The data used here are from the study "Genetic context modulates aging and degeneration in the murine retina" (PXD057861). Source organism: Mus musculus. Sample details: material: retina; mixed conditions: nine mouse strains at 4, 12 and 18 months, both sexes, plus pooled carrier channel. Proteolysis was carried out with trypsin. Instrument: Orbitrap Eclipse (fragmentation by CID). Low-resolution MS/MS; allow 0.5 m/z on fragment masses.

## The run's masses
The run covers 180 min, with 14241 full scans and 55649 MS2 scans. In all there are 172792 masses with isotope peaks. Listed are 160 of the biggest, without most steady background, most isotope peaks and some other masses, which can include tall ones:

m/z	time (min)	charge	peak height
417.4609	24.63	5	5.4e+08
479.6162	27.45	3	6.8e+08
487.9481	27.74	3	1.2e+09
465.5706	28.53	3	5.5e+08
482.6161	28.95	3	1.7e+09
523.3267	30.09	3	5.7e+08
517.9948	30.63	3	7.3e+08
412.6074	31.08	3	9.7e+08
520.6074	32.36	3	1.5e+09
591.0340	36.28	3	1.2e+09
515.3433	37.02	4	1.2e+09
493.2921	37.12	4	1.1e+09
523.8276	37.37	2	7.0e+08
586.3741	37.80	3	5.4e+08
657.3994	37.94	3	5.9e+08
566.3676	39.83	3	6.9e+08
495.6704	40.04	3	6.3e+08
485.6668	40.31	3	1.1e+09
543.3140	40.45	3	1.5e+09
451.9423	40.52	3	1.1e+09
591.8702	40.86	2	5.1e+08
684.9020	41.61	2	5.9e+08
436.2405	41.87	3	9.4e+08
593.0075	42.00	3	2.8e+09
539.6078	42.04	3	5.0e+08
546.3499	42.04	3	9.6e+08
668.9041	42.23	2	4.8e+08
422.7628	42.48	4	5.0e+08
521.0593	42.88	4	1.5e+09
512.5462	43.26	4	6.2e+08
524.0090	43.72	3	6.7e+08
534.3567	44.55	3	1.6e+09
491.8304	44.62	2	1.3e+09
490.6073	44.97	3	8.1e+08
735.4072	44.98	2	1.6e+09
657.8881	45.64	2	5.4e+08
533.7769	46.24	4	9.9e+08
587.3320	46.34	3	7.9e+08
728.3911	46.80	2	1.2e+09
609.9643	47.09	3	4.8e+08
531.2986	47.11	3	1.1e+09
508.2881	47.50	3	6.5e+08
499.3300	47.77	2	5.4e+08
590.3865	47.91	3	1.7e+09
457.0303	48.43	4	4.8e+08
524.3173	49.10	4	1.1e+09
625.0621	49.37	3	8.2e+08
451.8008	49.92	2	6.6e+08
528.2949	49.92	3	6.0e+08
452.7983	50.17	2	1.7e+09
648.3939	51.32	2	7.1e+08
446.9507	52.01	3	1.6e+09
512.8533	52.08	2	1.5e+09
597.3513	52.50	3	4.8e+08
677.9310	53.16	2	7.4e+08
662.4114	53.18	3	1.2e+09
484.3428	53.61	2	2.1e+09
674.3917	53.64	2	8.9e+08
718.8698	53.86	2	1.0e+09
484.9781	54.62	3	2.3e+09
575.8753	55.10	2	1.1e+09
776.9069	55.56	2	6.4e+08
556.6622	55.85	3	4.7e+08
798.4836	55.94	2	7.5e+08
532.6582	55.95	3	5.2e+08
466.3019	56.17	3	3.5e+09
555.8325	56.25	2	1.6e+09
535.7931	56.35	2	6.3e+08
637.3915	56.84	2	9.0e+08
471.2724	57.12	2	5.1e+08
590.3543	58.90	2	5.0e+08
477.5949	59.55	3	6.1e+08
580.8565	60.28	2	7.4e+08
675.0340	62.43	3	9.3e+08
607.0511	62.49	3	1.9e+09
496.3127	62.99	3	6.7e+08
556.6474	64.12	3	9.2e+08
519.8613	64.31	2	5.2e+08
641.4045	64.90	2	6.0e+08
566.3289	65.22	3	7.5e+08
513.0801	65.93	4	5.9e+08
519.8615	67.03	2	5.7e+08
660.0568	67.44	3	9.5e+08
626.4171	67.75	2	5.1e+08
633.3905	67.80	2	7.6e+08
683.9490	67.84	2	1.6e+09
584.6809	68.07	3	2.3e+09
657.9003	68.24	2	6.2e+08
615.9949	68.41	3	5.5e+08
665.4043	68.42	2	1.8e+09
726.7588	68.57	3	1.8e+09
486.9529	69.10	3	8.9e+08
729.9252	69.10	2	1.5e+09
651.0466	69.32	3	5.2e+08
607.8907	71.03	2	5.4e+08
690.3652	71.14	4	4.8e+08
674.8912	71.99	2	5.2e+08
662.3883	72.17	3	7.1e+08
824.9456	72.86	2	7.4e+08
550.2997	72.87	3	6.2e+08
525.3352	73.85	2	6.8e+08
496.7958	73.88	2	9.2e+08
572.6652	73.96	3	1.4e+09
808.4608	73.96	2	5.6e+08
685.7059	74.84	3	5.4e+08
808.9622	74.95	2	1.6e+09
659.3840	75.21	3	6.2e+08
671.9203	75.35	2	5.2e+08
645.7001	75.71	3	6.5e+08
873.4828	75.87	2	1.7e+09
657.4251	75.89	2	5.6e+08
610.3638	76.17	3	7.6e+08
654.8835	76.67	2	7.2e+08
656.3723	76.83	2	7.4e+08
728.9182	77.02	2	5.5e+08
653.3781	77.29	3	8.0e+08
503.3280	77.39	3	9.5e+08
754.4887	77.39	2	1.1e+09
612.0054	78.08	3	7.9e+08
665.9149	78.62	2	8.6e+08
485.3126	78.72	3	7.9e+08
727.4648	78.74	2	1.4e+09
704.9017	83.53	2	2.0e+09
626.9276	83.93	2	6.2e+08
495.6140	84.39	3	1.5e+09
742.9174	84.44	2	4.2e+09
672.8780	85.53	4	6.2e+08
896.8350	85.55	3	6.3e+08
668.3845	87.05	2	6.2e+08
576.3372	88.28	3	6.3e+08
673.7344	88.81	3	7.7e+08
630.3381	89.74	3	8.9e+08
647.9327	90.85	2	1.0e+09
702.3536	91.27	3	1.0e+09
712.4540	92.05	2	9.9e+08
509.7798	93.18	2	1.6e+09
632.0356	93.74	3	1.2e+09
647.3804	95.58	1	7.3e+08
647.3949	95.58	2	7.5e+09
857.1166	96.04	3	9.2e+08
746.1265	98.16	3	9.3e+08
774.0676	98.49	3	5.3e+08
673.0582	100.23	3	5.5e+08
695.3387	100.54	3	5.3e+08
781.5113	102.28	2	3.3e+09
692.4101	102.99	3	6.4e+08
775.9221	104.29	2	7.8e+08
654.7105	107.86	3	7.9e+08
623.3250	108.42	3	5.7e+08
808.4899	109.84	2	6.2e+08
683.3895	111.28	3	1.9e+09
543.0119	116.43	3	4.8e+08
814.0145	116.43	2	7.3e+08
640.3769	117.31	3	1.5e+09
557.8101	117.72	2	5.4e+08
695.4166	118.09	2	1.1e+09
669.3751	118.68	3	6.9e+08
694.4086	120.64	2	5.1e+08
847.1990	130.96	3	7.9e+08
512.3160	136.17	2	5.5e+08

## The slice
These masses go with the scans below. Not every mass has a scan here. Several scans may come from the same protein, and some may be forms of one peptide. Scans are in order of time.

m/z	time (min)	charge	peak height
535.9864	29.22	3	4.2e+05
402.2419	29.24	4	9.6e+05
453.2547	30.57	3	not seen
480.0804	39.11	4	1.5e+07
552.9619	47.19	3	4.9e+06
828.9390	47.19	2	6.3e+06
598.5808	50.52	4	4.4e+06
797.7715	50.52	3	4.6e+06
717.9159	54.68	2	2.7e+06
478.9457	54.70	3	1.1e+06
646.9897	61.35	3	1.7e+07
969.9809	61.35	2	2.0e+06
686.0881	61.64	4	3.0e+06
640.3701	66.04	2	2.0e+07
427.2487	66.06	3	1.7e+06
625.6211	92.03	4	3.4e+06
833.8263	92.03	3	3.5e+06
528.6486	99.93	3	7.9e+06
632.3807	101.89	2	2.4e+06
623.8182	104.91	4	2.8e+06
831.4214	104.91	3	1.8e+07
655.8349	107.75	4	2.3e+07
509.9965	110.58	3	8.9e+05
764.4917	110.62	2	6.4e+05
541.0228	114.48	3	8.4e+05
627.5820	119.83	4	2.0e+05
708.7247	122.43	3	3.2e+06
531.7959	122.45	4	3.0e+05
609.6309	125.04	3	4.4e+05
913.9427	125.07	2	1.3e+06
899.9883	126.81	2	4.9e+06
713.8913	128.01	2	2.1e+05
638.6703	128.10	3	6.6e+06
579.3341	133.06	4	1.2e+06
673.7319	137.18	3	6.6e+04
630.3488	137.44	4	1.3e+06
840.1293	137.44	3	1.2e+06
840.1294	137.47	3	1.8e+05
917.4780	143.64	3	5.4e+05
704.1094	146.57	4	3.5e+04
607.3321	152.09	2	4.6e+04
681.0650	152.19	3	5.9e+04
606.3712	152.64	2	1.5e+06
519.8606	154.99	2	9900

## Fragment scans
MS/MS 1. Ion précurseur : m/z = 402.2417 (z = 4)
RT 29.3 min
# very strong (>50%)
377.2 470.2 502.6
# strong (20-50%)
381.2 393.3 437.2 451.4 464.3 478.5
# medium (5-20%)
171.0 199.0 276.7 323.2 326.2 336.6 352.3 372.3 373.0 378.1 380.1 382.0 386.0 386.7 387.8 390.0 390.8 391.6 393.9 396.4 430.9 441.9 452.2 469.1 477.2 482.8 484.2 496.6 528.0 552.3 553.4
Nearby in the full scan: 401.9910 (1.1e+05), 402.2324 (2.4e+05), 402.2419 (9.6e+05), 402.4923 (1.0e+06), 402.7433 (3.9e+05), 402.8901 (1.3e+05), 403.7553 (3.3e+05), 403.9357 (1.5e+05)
Call: (+304.21)-TPVSEHVTK(+304.21) (probable)
Protein: Albumin (Alb, P07724)
Ions assigned:
ion	m/z
y(2)++	276.7
y(3)++	326.2
y(1)	451.4
y(1) isotope	452.2
b(6)++	478.5
y(6)++	502.6
b(7)++	528.0
y(2) or y(7)++	552.3

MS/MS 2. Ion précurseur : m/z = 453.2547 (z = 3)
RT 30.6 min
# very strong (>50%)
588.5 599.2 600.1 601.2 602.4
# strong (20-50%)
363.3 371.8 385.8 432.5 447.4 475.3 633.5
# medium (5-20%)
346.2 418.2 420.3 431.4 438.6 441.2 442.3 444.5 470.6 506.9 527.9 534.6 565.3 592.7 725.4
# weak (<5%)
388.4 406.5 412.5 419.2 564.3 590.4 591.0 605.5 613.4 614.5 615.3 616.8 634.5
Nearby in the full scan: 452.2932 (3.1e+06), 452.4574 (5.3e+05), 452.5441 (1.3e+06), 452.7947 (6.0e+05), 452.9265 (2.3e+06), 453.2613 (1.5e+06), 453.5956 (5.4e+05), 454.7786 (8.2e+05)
Call: (+304.21)-TQVHLEGNR (secure)
Protein: Protein sidekick-2 (Sdk2, Q6V4S5)
Ions assigned:
ion	m/z
y(3)	346.2
y(6)++	363.3
b(4)++	385.8
b(1)	406.5
b(5)++	442.3
parent-H2O+++	447.4
y(4)	475.3
b(6)++	506.9
y(5)	588.5
b(8)++	592.7
a(3)	605.5
b(3)	633.5
b(3) isotope	634.5
y(6)	725.4

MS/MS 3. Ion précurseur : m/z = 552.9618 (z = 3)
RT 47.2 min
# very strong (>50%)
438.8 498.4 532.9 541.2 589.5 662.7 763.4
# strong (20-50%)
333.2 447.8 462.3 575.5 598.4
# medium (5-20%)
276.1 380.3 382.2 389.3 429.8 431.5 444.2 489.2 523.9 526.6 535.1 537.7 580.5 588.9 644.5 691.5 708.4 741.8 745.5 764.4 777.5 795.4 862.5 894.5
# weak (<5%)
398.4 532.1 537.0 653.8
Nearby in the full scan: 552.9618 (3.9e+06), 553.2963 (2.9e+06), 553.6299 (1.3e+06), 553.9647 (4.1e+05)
Call: (+304.21)-TASGSSVTSLEGTR (secure)
Protein: Protein NDRG1 (Ndrg1, Q62433)
Ions assigned:
ion	m/z
y(2)	276.1
y(3)	333.2
y(7)++	382.2
b(7)-H2O++	438.8
y(4)-H2O	444.2
b(7)++	447.8
y(4)	462.3
b(8)++	498.4
b(9)-H2O++	532.9
y(5)	575.5
b(10)-H2O++	589.5
b(10)++	598.4
b(11)++	662.7
b(12)++	691.5
b(5)	708.4
b(13)++	741.8
y(7)	763.4
y(7) isotope	764.4
b(6)-H2O	777.5
b(6)	795.4
y(8)	862.5
b(7)	894.5

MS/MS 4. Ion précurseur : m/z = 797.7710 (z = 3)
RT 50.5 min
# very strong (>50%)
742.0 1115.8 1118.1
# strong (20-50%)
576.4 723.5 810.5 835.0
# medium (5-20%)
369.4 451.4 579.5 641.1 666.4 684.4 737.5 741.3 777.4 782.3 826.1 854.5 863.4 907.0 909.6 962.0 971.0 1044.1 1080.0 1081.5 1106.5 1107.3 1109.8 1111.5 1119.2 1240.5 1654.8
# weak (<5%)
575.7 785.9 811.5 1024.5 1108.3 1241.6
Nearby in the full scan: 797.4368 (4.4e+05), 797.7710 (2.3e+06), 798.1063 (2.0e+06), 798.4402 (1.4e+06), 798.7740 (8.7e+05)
Call: (+304.21)-K(+304.21)PMADESDVSGSQK(+304.21) (secure)
Protein: Short-wave-sensitive opsin 1 (Opn1sw, P51491)
Ions assigned:
ion	m/z
b(1)++	369.4
y(1)	451.4
b(5)++	576.4
y(2)	579.5
b(6)++	641.1
y(3)	666.4
b(7)++	684.4
y(4)	723.5
b(1)	737.5
b(8)++	742.0
y(5)	810.5
y(5) isotope	811.5
b(10)-H2O++	826.1
b(10)++	835.0
b(11)-H2O++	854.5
b(11)++	863.4
b(12)++	907.0
y(6)	909.6
b(13)-H2O++	962.0
b(13)++	971.0
y(7)	1024.5
y(8)	1111.5
y(9)	1240.5
y(9) isotope	1241.6
y(13)	1654.8

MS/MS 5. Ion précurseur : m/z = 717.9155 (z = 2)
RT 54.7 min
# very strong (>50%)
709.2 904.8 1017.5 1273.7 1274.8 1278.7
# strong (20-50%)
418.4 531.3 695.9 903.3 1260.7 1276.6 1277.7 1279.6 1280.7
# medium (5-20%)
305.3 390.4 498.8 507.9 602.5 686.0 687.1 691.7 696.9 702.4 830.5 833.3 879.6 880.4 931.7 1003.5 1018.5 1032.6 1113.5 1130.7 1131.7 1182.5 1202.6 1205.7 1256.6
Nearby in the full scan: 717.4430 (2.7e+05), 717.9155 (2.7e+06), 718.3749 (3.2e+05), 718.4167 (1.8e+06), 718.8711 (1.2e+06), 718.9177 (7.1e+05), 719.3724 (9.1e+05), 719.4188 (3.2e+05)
Call: (+304.21)-LIANNTTVER (secure)
Protein: Actin-like protein 6A (Actl6a, Q9Z2N8)
Ions assigned:
ion	m/z
a(1)	390.4
b(1)	418.4
b(2)	531.3
b(3)	602.5
y(6)-NH3	702.4
parent-H2O++	709.2
b(5)	830.5
y(7)	833.3
b(6)	931.7
y(9)	1017.5
y(9) isotope	1018.5
b(7)	1032.6
b(8)	1131.7
b(9)	1260.7

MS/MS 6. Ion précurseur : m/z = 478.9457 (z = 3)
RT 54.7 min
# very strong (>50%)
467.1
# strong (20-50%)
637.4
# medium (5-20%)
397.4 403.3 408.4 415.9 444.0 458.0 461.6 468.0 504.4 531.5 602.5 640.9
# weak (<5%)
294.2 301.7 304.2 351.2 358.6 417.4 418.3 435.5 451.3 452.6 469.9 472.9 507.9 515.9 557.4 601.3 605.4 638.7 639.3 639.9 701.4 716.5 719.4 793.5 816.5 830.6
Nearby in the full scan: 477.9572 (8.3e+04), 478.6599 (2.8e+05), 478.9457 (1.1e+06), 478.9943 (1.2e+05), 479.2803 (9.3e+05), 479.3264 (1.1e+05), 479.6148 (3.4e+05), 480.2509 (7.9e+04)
Same neutral mass as scan 5, in a different charge state and at about the same time. The peaks in common include scan 5's b(1), b(2), b(3) and b(5).
Call: (+304.21)-LIANNTTVER (secure)
Protein: Actin-like protein 6A (Actl6a, Q9Z2N8)
Ions assigned:
ion	m/z
y(2)	304.2
y(3)	403.3
b(5)++	415.9
y(7)++	417.4
b(1)	418.3
y(4)	504.4
b(2)	531.5
b(8)-H2O++	557.4
b(3)	602.5
y(5)	605.4
y(6)-H2O	701.4
b(4)	716.5
y(6)	719.4
b(5)	830.6

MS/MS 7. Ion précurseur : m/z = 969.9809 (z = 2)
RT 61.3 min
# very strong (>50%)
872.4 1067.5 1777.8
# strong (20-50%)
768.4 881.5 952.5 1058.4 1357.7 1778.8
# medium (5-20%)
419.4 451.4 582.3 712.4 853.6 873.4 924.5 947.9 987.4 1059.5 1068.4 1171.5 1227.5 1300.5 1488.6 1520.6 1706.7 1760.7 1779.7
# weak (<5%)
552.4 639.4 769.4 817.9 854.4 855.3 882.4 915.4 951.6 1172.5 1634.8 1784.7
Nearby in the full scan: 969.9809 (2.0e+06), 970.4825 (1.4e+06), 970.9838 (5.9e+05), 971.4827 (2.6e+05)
Call: (+304.21)-NYGELADC(+57.02)C(+57.02)TK(+304.21) (secure)
Protein: Albumin (Alb, P07724)
Ions assigned:
ion	m/z
b(1)	419.4
y(1)	451.4
y(2)	552.4
b(2)	582.3
b(3)	639.4
y(3)	712.4
b(4)	768.4
b(4) isotope	769.4
a(5)	853.6
y(4)-NH3	855.3
y(4)	872.4
y(4) isotope	873.4
b(5)	881.5
b(5) isotope	882.4
a(6)	924.5
b(6)	952.5
y(5)	987.4
y(6)	1058.4
y(6) isotope	1059.5
b(7)	1067.5
b(7) isotope	1068.4
y(7)	1171.5
y(7) isotope	1172.5
b(8)	1227.5
y(8)	1300.5
y(9)	1357.7
b(10)	1488.6
y(10)	1520.6

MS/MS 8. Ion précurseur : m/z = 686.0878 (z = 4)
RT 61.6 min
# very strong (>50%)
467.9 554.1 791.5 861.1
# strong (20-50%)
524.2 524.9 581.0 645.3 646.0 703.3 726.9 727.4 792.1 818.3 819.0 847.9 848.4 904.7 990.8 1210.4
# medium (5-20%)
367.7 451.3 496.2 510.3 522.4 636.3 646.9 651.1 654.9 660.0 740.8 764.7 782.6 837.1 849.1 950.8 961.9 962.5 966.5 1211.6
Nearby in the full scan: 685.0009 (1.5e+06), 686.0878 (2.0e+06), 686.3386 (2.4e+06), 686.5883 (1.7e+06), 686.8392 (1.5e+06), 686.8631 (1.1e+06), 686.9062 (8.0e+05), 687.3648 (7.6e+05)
Call: (+304.21)-C(+57.02)C(+57.02)HGDLLEC(+57.02)ADDRAELAK(+304.21) (secure)
Protein: Albumin (Alb, P07724)
Ions assigned:
ion	m/z
y(1)	451.3
b(5)++	467.9
y(6)++	496.2
y(2)	522.4
b(6)++	524.2
y(7)++	554.1
b(7)++	581.0
b(8)++	645.3
b(15)+++	703.3
y(10)++	726.9
b(16)+++	740.8
y(4) or b(17)+++	764.7
y(11)++	791.5
b(11)++	818.3
y(12)++	847.9
y(13)++	904.7
y(14)++	961.9
y(15)++	990.8

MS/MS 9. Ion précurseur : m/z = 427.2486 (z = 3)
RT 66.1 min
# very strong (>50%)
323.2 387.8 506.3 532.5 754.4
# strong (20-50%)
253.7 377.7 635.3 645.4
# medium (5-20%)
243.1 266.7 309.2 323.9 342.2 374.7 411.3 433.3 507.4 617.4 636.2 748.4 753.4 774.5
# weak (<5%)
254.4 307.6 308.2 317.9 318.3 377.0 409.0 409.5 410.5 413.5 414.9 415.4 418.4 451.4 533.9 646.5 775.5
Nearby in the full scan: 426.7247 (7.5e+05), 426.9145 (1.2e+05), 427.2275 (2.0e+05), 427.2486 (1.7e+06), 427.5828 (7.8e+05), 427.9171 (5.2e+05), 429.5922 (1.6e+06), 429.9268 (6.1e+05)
Call: (+304.21)-QVLEPSFR (secure)
Protein: Elongation factor 1-gamma (Eef1g, Q9D8N0)
Ions assigned:
ion	m/z
y(4)++	253.7
b(2)++	266.7
y(5)-H2O++	309.2
y(5)++	318.3
b(3)++	323.2
y(6)++	374.7
b(4)++	387.8
b(1)	433.3
y(4)	506.3
y(4) isotope	507.4
b(2)	532.5
a(3)	617.4
y(5)	635.3
y(5) isotope	636.2
b(3)	645.4
b(3) isotope	646.5
y(6)	748.4
b(4)	774.5
b(4) isotope	775.5

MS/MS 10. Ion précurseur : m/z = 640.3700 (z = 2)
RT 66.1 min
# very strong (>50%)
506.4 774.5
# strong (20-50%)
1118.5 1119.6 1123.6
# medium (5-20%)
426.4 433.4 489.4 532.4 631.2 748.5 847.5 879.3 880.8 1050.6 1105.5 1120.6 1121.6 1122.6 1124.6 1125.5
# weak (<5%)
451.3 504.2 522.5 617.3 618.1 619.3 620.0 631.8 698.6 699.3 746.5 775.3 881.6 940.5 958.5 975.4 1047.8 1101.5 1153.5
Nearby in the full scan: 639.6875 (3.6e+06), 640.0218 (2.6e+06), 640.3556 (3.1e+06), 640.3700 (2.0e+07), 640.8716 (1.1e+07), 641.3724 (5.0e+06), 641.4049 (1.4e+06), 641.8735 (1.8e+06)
Same neutral mass as scan 9, at another charge and at about the same time. Recurring here: scan 9's b(1), b(2), b(4), y(4) and y(6).
Call: (+304.21)-QVLEPSFR (secure)
Protein: Elongation factor 1-gamma (Eef1g, Q9D8N0)
Ions assigned:
ion	m/z
b(1)	433.4
y(4)-NH3	489.4
y(4)	506.4
b(2)	532.4
a(4)	746.5
y(6)	748.5
b(4)	774.5
b(4) isotope	775.3
y(7)	847.5
b(6)-H2O	940.5
b(6)	958.5
b(7)	1105.5

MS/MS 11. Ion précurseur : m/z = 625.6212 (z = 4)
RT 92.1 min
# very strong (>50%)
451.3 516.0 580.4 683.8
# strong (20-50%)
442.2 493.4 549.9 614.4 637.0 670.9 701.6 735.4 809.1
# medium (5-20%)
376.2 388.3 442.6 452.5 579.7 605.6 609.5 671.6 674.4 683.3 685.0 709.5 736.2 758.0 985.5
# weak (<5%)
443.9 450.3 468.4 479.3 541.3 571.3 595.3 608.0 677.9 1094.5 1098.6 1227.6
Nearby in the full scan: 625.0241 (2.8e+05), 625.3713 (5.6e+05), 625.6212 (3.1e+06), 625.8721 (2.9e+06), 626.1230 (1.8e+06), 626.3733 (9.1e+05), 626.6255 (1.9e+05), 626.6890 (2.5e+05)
Call: (+304.21)-APNSPDVLEIEFK(+304.21)K(+304.21) (secure)
Protein: Argininosuccinate synthase (Ass1, P16460)
Ions assigned:
ion	m/z
b(1)	376.2
y(2)++	442.6
y(1)	451.3
y(1) isotope	452.5
b(7)++	493.4
y(3)++	516.0
b(8)++	549.9
y(4)++	580.4
b(9)-H2O++	605.6
y(10)+++	609.5
b(9)++	614.4
y(5)++	637.0
b(10)++	670.9
b(4)	674.4
y(6)++	701.6
b(11)++	735.4
y(7)++	758.0
b(12)++	809.1
b(7)	985.5
b(8)	1098.6
b(9)	1227.6

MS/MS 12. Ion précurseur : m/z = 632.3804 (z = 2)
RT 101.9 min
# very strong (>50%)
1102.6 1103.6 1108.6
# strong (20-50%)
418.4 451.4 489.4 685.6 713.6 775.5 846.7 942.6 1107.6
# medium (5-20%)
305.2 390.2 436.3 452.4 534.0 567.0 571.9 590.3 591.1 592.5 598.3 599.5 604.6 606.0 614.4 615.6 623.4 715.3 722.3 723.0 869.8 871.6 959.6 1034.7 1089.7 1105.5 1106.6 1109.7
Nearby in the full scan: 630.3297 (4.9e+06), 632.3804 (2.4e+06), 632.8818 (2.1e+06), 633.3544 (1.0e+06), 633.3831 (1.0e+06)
Call: (+304.21)-LAPVWAFR (secure)
Protein: Short-wave-sensitive opsin 1 (Opn1sw, P51491)
Ions assigned:
ion	m/z
y(2)-NH3	305.2
a(1)	390.2
b(1)	418.4
b(2)	489.4
parent-H2O++	623.4
b(4)	685.6
y(6)	775.5
y(7)	846.7
b(5)	871.6
b(6)	942.6
b(7)	1089.7

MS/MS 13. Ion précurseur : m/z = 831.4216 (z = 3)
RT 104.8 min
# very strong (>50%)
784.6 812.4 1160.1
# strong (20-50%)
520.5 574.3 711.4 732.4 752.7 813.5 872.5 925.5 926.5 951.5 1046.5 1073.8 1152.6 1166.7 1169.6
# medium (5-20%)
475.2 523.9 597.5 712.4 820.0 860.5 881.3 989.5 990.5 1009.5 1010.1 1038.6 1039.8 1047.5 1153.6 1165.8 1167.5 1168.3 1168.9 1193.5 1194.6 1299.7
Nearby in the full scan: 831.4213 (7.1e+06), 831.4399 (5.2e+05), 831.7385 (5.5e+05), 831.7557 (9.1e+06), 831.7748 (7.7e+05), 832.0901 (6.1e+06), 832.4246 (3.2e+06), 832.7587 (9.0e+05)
Call: (+304.21)-AGSPDQEGFFNLLTHVQGDR (secure)
Protein: Purkinje cell protein 2 (Pcp2, P12660)
Ions assigned:
ion	m/z
y(4)	475.2
b(3)	520.5
y(5)	574.3
b(9)++	597.5
y(6)	711.4
y(6) isotope	712.4
b(5)	732.4
y(13)++	752.7
b(12)++	784.6
y(7)	812.4
y(7) isotope	813.5
b(6)	860.5
y(15)++	881.3
y(8)	925.5
y(8) isotope	926.5
b(7)	989.5
b(7) isotope	990.5
b(16)++	1009.5
y(9)	1038.6
y(9) isotope	1039.8
b(8)	1046.5
b(8) isotope	1047.5
b(17)++	1073.8
y(10)	1152.6
y(10) isotope	1153.6
b(19)++	1160.1
b(9)	1193.5
b(9) isotope	1194.6
y(11)	1299.7

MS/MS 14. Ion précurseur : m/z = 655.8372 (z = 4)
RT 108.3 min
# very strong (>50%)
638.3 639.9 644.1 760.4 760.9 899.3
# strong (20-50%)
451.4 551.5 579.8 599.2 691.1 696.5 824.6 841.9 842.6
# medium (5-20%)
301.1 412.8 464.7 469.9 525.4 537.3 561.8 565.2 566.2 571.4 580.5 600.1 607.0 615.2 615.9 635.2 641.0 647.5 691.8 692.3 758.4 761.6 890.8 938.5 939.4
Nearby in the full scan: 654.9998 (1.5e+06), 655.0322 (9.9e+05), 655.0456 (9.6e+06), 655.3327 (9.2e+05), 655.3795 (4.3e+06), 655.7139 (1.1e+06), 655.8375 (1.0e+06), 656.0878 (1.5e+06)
Call: (+304.21)-GYIWNYGALPQTWEDPHLR (probable)
Protein: Inorganic pyrophosphatase 2, mitochondrial (Ppa2, Q91VM9)
Ions assigned:
ion	m/z
b(2)	525.4
b(6)++	551.5
y(14)+++	561.8
b(3)	638.3
y(10)++	639.9
y(11)++	696.5
y(13)++	760.4
b(4)	824.6
y(14)++	841.9
y(15)++	899.3
b(5)	938.5
b(5) isotope	939.4

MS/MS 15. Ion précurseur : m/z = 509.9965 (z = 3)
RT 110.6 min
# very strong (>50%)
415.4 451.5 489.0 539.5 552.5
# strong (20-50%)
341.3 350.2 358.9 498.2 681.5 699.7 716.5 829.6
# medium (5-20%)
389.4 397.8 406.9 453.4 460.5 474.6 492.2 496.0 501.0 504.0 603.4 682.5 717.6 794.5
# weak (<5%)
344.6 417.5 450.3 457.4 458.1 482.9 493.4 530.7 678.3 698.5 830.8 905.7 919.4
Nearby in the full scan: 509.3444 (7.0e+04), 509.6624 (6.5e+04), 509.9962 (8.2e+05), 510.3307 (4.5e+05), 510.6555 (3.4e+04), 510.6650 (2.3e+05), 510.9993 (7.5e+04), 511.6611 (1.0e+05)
Call: (+304.21)-LANILFTK(+304.21) (secure)
Protein: Retinol dehydrogenase 11 (Rdh11, Q9QYF1)
Ions assigned:
ion	m/z
b(4)++	358.9
y(4)-H2O++	397.8
b(5)++	415.4
y(1)	451.5
b(6)++	489.0
parent-H2O+++	504.0
b(7)++	539.5
y(2)	552.5
b(3)	603.4
y(3)-H2O	681.5
b(4)-H2O	698.5
y(3)	699.7
b(4)	716.5
b(4) isotope	717.6
b(5)	829.6
b(5) isotope	830.8

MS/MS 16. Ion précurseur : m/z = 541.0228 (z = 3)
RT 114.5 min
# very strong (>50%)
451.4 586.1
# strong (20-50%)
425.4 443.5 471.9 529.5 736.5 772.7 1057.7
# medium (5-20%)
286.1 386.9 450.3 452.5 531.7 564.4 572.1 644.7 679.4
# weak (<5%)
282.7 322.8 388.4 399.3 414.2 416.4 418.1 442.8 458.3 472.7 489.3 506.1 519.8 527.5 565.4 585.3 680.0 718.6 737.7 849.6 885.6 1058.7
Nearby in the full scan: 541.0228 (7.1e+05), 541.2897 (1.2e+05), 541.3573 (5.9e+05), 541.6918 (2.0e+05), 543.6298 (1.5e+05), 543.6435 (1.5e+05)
Call: (+304.21)-ILLQIGDIK(+304.21) (secure)
Protein: Trafficking protein particle complex subunit 12 (Trappc12, Q8K2L8)
Ions assigned:
ion	m/z
b(4)++	386.9
y(5)-H2O++	416.4
y(5)++	425.4
b(5)++	443.5
y(1)	451.4
y(1) isotope	452.5
b(6)++	471.9
b(7)++	529.5
b(2)	531.7
y(2)	564.4
y(2) isotope	565.4
b(8)++	586.1
b(3)	644.7
y(3)	679.4
y(4)-H2O	718.6
y(4)	736.5
y(4) isotope	737.7
b(4)	772.7
y(5)	849.6
b(5)	885.6
b(7)	1057.7
b(7) isotope	1058.7

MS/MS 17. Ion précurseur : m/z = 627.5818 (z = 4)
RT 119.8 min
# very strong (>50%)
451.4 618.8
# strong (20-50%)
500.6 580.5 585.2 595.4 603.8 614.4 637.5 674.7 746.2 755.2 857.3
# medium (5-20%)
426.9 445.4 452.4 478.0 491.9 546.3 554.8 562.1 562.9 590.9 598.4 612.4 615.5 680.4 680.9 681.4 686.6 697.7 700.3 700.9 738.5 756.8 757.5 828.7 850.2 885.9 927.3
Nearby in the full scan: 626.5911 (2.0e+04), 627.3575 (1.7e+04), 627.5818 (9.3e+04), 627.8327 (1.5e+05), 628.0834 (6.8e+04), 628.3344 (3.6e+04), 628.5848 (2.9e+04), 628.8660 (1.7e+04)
Call: (+304.21)-SSTTNGFDDGIIWATWK(+304.21) (secure)
Protein: Fibrinogen gamma chain (Fgg, Q8VCM7)
Ions assigned:
ion	m/z
y(1)	451.4
y(1) isotope	452.4
b(3)	580.5
y(2)	637.5
b(4)	681.4
y(9)++	697.7
b(11)++	700.3
y(3)	738.5
y(10)++	755.2
y(11)++	828.7
b(13)++	850.2
y(12)++	857.3

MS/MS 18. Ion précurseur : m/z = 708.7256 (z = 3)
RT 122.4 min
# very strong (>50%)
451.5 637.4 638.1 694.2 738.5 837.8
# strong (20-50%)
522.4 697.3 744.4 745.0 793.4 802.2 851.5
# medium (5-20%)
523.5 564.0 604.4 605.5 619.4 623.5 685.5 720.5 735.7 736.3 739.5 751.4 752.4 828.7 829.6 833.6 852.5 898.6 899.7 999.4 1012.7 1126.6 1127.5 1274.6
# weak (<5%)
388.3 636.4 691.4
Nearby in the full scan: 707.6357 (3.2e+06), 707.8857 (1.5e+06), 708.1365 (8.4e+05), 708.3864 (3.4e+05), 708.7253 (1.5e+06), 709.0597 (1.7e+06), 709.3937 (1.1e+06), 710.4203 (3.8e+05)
Call: (+304.21)-EVAFFNNFLTDAK(+304.21) (secure)
Protein: Serrate RNA effector molecule homolog (Srrt, Q99MR6)
Ions assigned:
ion	m/z
y(1)	451.5
y(2)	522.4
y(2) isotope	523.5
b(7)++	564.0
b(3)	604.4
y(3)-H2O	619.4
y(3)	637.4
b(9)++	694.2
y(4)-H2O	720.5
b(10)-H2O++	735.7
y(4)	738.5
y(4) isotope	739.5
b(10)++	744.4
b(4)	751.4
b(4) isotope	752.4
b(11)-H2O++ or b(11)-NH3++	793.4
b(11)++	802.2
b(12)-H2O++	828.7
y(5)-H2O	833.6
b(12)++	837.8
y(5)	851.5
y(5) isotope	852.5
b(5)	898.6
b(5) isotope	899.7
b(6)	1012.7
b(7)	1126.6

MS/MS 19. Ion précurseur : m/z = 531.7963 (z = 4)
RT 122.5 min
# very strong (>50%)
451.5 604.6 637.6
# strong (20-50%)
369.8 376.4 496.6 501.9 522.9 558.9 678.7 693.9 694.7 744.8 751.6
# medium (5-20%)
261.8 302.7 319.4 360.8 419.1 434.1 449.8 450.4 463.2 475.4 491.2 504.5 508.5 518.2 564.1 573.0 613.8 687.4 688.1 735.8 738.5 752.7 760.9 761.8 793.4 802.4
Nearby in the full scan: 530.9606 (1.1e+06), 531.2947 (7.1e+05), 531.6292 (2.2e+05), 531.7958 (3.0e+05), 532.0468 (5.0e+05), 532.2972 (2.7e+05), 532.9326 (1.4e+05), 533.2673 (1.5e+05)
Same neutral mass as scan 18, at another charge and at about the same time. Recurring here: that scan's b(3), b(4), b(7)++, b(10)++, y(1), y(2) and y(4).
Call: (+304.21)-EVAFFNNFLTDAK(+304.21) (secure)
Protein: Serrate RNA effector molecule homolog (Srrt, Q99MR6)
Ions assigned:
ion	m/z
y(3)++	319.4
y(1)	451.5
y(6)-H2O++	491.2
y(2)-H2O	504.5
y(2)	522.9
b(7)++	564.1
b(3)	604.6
y(3) or b(8)++	637.6
b(10)-H2O++	735.8
y(4)	738.5
b(10)++	744.8
b(4)	751.6
y(10)++	760.9

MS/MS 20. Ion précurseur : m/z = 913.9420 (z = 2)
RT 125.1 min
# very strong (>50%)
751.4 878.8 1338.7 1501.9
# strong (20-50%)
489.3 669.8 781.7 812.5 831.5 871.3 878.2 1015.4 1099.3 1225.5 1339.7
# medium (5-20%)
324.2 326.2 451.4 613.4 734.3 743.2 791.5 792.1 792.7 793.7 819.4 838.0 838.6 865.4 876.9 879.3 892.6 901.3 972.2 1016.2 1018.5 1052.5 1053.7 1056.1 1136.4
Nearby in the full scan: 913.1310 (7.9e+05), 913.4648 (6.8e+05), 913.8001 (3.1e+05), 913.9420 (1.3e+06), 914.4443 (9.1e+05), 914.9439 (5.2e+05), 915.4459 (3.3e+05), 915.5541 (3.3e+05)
Call: (+304.21)-SSC(+57.02)VYNPIIYC(+57.02)F (probable)
Protein: Short-wave-sensitive opsin 1 (Opn1sw, P51491)
Ions assigned:
ion	m/z
y(2)	326.2
a(2)	451.4
y(3)	489.3
y(6)	812.5
b(5)	901.3
b(6)	1015.4
b(6) isotope	1016.2
b(8)	1225.5
b(9)	1338.7
b(9) isotope	1339.7
b(10)	1501.9

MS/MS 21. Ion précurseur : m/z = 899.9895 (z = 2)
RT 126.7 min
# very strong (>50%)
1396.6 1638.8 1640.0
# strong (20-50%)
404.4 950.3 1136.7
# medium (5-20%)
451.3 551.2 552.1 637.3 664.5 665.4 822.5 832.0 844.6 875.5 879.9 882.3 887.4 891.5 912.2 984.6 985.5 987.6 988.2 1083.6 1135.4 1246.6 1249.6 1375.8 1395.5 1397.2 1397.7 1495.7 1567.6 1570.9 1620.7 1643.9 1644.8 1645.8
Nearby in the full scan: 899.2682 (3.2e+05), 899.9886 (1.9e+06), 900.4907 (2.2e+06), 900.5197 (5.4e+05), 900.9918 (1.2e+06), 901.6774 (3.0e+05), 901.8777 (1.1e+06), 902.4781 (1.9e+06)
Call: (+304.21)-VFLGTFLYEYSR (uncertain)
Protein: Albumin (Alb, P07724), if the peptide is right
Ions assigned:
ion	m/z
b(1)	404.4
b(2)	551.2
b(3)	664.5
b(3) isotope	665.4
b(5)	822.5
y(9)	1135.4
y(11)	1395.5

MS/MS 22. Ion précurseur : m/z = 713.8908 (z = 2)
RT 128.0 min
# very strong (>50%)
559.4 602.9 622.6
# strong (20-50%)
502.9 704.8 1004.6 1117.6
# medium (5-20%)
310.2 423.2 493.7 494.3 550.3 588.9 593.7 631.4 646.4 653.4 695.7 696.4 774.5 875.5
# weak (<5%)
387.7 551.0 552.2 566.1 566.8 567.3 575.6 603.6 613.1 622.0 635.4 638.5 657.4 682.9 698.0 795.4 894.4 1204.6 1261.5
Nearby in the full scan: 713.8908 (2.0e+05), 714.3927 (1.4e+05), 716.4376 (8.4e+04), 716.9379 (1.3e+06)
Call: (+304.21)-DLLQTELSGF (secure)
Protein: Protein S100 (S100a1, Q91V77)
Ions assigned:
ion	m/z
y(3)	310.2
y(4)	423.2
y(5)	552.2
y(6)-H2O	635.4
b(3)	646.4
y(6)	653.4
parent-H2O++	704.8
b(4)	774.5
b(5)	875.5
y(8)	894.4
b(6)	1004.6
b(7)	1117.6
b(8)	1204.6

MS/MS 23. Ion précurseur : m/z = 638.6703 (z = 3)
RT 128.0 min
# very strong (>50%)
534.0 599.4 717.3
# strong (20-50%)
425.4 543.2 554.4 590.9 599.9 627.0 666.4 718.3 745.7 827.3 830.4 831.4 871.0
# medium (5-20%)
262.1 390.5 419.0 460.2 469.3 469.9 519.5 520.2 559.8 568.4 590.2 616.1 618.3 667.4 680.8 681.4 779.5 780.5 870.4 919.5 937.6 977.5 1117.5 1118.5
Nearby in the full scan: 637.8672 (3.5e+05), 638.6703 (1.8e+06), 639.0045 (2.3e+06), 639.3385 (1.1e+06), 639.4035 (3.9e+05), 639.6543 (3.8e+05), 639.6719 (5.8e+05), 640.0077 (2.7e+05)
Call: (+304.21)-DVFLGTFLYEYSR (secure)
Protein: Albumin (Alb, P07724)
Ions assigned:
ion	m/z
y(2)	262.1
b(4)++	390.5
b(5)++	419.0
b(6)-H2O++	460.2
b(6)++	469.3
b(7)-H2O++	534.0
b(7)++	543.2
y(4)	554.4
y(9)++	568.4
b(8)++	599.4
b(3)	666.4
b(3) isotope	667.4
b(9)++	680.8
y(5)	717.3
y(5) isotope	718.3
b(10)++	745.7
b(4)	779.5
b(4) isotope	780.5
b(11)++	827.3
y(6)	830.4
y(6) isotope	831.4
b(12)++	870.4
b(6)-H2O	919.5
b(6)	937.6
y(7)	977.5
y(9)-H2O	1117.5

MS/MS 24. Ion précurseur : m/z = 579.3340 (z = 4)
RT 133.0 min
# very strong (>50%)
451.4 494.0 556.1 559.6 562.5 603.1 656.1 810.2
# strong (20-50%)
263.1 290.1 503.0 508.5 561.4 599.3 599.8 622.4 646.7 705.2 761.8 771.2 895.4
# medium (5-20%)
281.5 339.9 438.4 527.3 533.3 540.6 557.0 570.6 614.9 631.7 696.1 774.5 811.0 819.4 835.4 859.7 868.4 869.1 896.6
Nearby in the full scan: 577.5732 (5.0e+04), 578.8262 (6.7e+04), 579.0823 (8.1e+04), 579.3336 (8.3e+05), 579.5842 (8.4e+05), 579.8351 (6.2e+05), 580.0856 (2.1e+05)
Call: (+304.21)-DLLQTELSGFLDVQK(+304.21) (secure)
Protein: Protein S100 (S100a1, Q91V77)
Ions assigned:
ion	m/z
y(3)++	339.9
y(1)	451.4
b(6)++	503.0
b(2)	533.3
y(7)++	556.1
b(7)++	559.6
y(2)-H2O	561.4
y(8)++	599.8
b(8)++	603.1
b(9)++	631.7
b(3)	646.7
y(9)++	656.1
b(10)-H2O++	696.1
b(10)++	705.2
b(11)++	761.8
y(11)++	771.2
b(4)	774.5
b(12)-H2O++	810.2
b(12)++	819.4
y(12)++	835.4
b(13)-H2O++	859.7

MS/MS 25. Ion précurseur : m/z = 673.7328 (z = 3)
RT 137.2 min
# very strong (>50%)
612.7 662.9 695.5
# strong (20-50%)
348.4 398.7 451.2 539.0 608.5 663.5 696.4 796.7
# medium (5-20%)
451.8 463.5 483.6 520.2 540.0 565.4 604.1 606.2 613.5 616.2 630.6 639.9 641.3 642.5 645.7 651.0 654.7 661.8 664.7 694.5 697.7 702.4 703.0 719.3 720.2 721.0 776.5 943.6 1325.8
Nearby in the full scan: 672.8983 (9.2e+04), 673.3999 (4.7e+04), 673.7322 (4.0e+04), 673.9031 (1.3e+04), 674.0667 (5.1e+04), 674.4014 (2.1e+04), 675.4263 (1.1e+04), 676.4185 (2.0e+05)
Call: (+304.21)-EATLPFLFTPFK(+304.21) (secure)
Protein: GPI ethanolamine phosphate transferase 1 (Pign, Q9R1S3)
Ions assigned:
ion	m/z
y(3)++	348.4
y(4)++	398.7
y(1)	451.2
b(7)++	539.0
b(3)	606.2
b(8)++	612.7
y(8)++	651.0
b(9)++	662.9
y(3)	695.5
y(3) isotope	696.4
b(10)-H2O++ or b(4)-NH3	702.4
b(4)	719.3
y(4)	796.7
y(5)	943.6

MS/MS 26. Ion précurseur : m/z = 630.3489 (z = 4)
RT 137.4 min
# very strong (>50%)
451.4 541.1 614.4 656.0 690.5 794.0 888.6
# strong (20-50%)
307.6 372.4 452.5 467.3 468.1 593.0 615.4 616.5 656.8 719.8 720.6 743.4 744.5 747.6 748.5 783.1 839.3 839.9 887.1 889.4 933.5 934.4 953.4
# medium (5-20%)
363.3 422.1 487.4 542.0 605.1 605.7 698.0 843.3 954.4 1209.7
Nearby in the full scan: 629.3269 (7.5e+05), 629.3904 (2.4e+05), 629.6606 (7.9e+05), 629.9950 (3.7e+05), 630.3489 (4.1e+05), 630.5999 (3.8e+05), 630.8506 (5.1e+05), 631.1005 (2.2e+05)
Call: (+304.21)-EISLWFQPEELVEYK(+304.21) (secure)
Protein: Nucleoside diphosphate kinase A (Nme1, P15532)
Ions assigned:
ion	m/z
y(3)++	372.4
y(4)++	422.1
y(1)	451.4
y(1) isotope	452.5
b(7)++	605.1
y(2)	614.4
y(2) isotope	615.4
y(8)++	656.0
y(9)++	719.8
y(3)	743.4
b(4)	747.6
b(11)++	839.3
b(12)++	888.6
b(5)	933.5
b(13)++	953.4

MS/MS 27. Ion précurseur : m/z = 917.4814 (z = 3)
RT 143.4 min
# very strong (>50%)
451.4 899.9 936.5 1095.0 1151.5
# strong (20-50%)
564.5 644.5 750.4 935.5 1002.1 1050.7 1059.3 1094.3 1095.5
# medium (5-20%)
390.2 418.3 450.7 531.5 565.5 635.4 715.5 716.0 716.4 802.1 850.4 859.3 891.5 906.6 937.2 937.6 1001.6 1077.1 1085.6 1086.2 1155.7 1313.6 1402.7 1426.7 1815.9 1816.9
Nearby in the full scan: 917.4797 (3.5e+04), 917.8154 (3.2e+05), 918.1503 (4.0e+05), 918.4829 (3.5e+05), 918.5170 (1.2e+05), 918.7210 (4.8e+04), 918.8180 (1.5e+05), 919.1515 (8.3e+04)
Call: none found

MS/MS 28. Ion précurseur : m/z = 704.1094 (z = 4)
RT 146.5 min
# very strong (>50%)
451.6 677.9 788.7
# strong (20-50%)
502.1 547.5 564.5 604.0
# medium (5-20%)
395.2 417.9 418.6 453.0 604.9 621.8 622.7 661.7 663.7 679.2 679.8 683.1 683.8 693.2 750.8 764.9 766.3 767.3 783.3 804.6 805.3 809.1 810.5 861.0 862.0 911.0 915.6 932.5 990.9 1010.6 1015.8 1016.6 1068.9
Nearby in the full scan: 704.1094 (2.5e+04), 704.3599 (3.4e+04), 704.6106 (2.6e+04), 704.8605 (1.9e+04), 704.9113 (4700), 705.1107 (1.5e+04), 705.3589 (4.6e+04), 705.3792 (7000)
Call: (+304.21)-LQQC(+57.02)C(+57.02)VLFDFMDSVSDLK(+304.21) (probable)
Protein: Serine/threonine-protein phosphatase 2A 56 kDa regulatory subunit alpha isoform (Ppp2r5a, Q6PD03)
Ions assigned:
ion	m/z
b(1)	418.6
y(1)	451.6
b(6)++ or y(2)-NH3	547.5
y(2)	564.5
b(7)++	604.0
y(4)	766.3
y(11)++	804.6
y(12)++	861.0
y(14)++	990.9
b(14)-H2O++	1015.8

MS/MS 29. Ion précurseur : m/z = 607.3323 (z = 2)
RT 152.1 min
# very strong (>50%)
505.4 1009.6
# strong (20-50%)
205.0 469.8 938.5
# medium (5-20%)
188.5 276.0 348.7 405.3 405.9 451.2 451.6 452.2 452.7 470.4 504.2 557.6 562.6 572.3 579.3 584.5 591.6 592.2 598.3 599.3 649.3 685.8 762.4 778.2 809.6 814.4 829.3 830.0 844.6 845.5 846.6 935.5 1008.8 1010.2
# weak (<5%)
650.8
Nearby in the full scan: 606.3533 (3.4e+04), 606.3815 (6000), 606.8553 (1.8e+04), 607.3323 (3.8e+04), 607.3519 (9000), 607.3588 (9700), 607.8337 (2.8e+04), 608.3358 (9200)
Call: (+304.21)-FFPLEAW (secure)
Protein: D-dopachrome decarboxylase (Ddt, O35215)
Ions assigned:
ion	m/z
y(1)	205.0
y(2)	276.0
y(3)	405.3
parent-H2O++	598.3
b(2)	599.3
y(6)	762.4
b(4)	809.6
b(5)	938.5
b(6)	1009.6

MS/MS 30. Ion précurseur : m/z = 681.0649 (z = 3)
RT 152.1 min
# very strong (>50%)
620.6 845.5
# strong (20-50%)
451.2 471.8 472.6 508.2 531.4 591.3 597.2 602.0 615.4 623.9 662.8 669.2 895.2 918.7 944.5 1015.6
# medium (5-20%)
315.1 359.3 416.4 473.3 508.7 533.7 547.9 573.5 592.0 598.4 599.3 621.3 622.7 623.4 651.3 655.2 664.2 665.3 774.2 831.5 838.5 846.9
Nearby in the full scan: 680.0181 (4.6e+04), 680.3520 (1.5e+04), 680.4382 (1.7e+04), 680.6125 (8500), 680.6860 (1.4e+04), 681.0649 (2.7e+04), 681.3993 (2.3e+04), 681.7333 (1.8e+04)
Call: (+304.21)-LIWQPPAAPNGIILAY (uncertain)
Protein: Protein sidekick-2 (Sdk2, Q6V4S5), if the peptide is right
Ions assigned:
ion	m/z
b(2)	531.4
b(8)++	591.3
b(13)++	838.5
b(4)	845.5
b(14)++	895.2

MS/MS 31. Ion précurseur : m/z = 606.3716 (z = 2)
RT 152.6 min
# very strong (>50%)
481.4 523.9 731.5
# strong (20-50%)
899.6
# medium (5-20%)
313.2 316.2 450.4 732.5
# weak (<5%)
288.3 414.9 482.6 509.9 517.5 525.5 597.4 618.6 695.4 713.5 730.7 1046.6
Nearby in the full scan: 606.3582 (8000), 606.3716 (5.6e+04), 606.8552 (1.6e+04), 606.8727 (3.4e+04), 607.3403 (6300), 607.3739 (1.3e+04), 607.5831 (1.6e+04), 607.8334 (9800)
Call: (+304.21)-LVTIPAFF (secure)
Protein: Short-wave-sensitive opsin 1 (Opn1sw, P51491)
Ions assigned:
ion	m/z
y(2)	313.2
y(4)	481.4
b(2)	517.5
parent-H2O++	597.4
b(3)	618.6
y(6)	695.4
b(4)-H2O	713.5
b(4)	731.5
b(4) isotope	732.5
b(6)	899.6
b(7)	1046.6

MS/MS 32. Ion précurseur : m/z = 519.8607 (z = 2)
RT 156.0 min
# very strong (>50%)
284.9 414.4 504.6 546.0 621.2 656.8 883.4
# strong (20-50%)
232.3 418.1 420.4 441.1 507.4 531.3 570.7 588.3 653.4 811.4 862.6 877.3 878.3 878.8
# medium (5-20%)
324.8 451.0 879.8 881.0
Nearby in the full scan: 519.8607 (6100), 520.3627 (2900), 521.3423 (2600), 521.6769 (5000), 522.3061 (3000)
Call: none found

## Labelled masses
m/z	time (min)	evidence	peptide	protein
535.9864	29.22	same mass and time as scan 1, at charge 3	(+304.21)-TPVSEHVTK(+304.21)	Alb
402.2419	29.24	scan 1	(+304.21)-TPVSEHVTK(+304.21)	Alb
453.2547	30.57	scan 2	(+304.21)-TQVHLEGNR	Sdk2
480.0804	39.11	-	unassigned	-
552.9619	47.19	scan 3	(+304.21)-TASGSSVTSLEGTR	Ndrg1
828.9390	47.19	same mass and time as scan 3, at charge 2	(+304.21)-TASGSSVTSLEGTR	Ndrg1
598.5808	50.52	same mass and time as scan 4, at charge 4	(+304.21)-K(+304.21)PMADESDVSGSQK(+304.21)	Opn1sw
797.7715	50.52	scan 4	(+304.21)-K(+304.21)PMADESDVSGSQK(+304.21)	Opn1sw
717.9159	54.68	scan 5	(+304.21)-LIANNTTVER	Actl6a
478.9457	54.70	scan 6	(+304.21)-LIANNTTVER	Actl6a
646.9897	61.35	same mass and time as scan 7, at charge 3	(+304.21)-NYGELADC(+57.02)C(+57.02)TK(+304.21)	Alb
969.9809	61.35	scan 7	(+304.21)-NYGELADC(+57.02)C(+57.02)TK(+304.21)	Alb
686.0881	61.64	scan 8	(+304.21)-C(+57.02)C(+57.02)HGDLLEC(+57.02)ADDRAELAK(+304.21)	Alb
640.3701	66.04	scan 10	(+304.21)-QVLEPSFR	Eef1g
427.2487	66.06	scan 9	(+304.21)-QVLEPSFR	Eef1g
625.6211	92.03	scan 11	(+304.21)-APNSPDVLEIEFK(+304.21)K(+304.21)	Ass1
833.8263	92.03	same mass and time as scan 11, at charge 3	(+304.21)-APNSPDVLEIEFK(+304.21)K(+304.21)	Ass1
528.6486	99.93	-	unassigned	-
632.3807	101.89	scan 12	(+304.21)-LAPVWAFR	Opn1sw
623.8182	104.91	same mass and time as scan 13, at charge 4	(+304.21)-AGSPDQEGFFNLLTHVQGDR	Pcp2
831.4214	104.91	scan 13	(+304.21)-AGSPDQEGFFNLLTHVQGDR	Pcp2
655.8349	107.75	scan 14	(+304.21)-GYIWNYGALPQTWEDPHLR	Ppa2
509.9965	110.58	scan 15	(+304.21)-LANILFTK(+304.21)	Rdh11
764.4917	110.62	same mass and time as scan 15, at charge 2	(+304.21)-LANILFTK(+304.21)	Rdh11
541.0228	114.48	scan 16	(+304.21)-ILLQIGDIK(+304.21)	Trappc12
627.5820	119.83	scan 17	(+304.21)-SSTTNGFDDGIIWATWK(+304.21)	Fgg
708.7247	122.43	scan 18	(+304.21)-EVAFFNNFLTDAK(+304.21)	Srrt
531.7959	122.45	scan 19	(+304.21)-EVAFFNNFLTDAK(+304.21)	Srrt
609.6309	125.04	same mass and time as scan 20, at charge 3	(+304.21)-SSC(+57.02)VYNPIIYC(+57.02)F	Opn1sw
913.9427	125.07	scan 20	(+304.21)-SSC(+57.02)VYNPIIYC(+57.02)F	Opn1sw
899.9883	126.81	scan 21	(+304.21)-VFLGTFLYEYSR (only a guess)	Alb, if the peptide is right
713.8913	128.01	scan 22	(+304.21)-DLLQTELSGF	S100a1
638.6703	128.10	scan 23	(+304.21)-DVFLGTFLYEYSR	Alb
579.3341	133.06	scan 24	(+304.21)-DLLQTELSGFLDVQK(+304.21)	S100a1
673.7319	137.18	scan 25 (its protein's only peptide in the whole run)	(+304.21)-EATLPFLFTPFK(+304.21)	Pign (rests on one peptide)
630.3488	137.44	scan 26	(+304.21)-EISLWFQPEELVEYK(+304.21)	Nme1
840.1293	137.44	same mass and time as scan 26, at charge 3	(+304.21)-EISLWFQPEELVEYK(+304.21)	Nme1
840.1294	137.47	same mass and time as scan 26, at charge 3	(+304.21)-EISLWFQPEELVEYK(+304.21)	Nme1
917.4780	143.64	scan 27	unassigned	-
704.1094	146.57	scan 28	(+304.21)-LQQC(+57.02)C(+57.02)VLFDFMDSVSDLK(+304.21)	Ppp2r5a
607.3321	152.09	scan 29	(+304.21)-FFPLEAW	Ddt
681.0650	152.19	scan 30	(+304.21)-LIWQPPAAPNGIILAY (uncertain)	Sdk2, if the peptide is right
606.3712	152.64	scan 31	(+304.21)-LVTIPAFF	Opn1sw
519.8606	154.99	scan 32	unassigned	-

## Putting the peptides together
- Scans 1, 7, 8 and 23: 4 peptides of Albumin (Alb, P07724). These scans cover residues 107-117, 269-286, 348-360 and 491-499 of its 608 residues. Scan 21 may belong here too.
- Scans 4, 12, 20 and 31: 4 peptides of Short-wave-sensitive opsin 1 (Opn1sw, P51491). These scans cover residues 26-33, 282-289, 292-303 and 319-332 of its 346 residues.
- Scans 22 and 24: 2 peptides of Protein S100 (S100a1, Q91V77). These scans cover residues 36-50 of its 94 residues.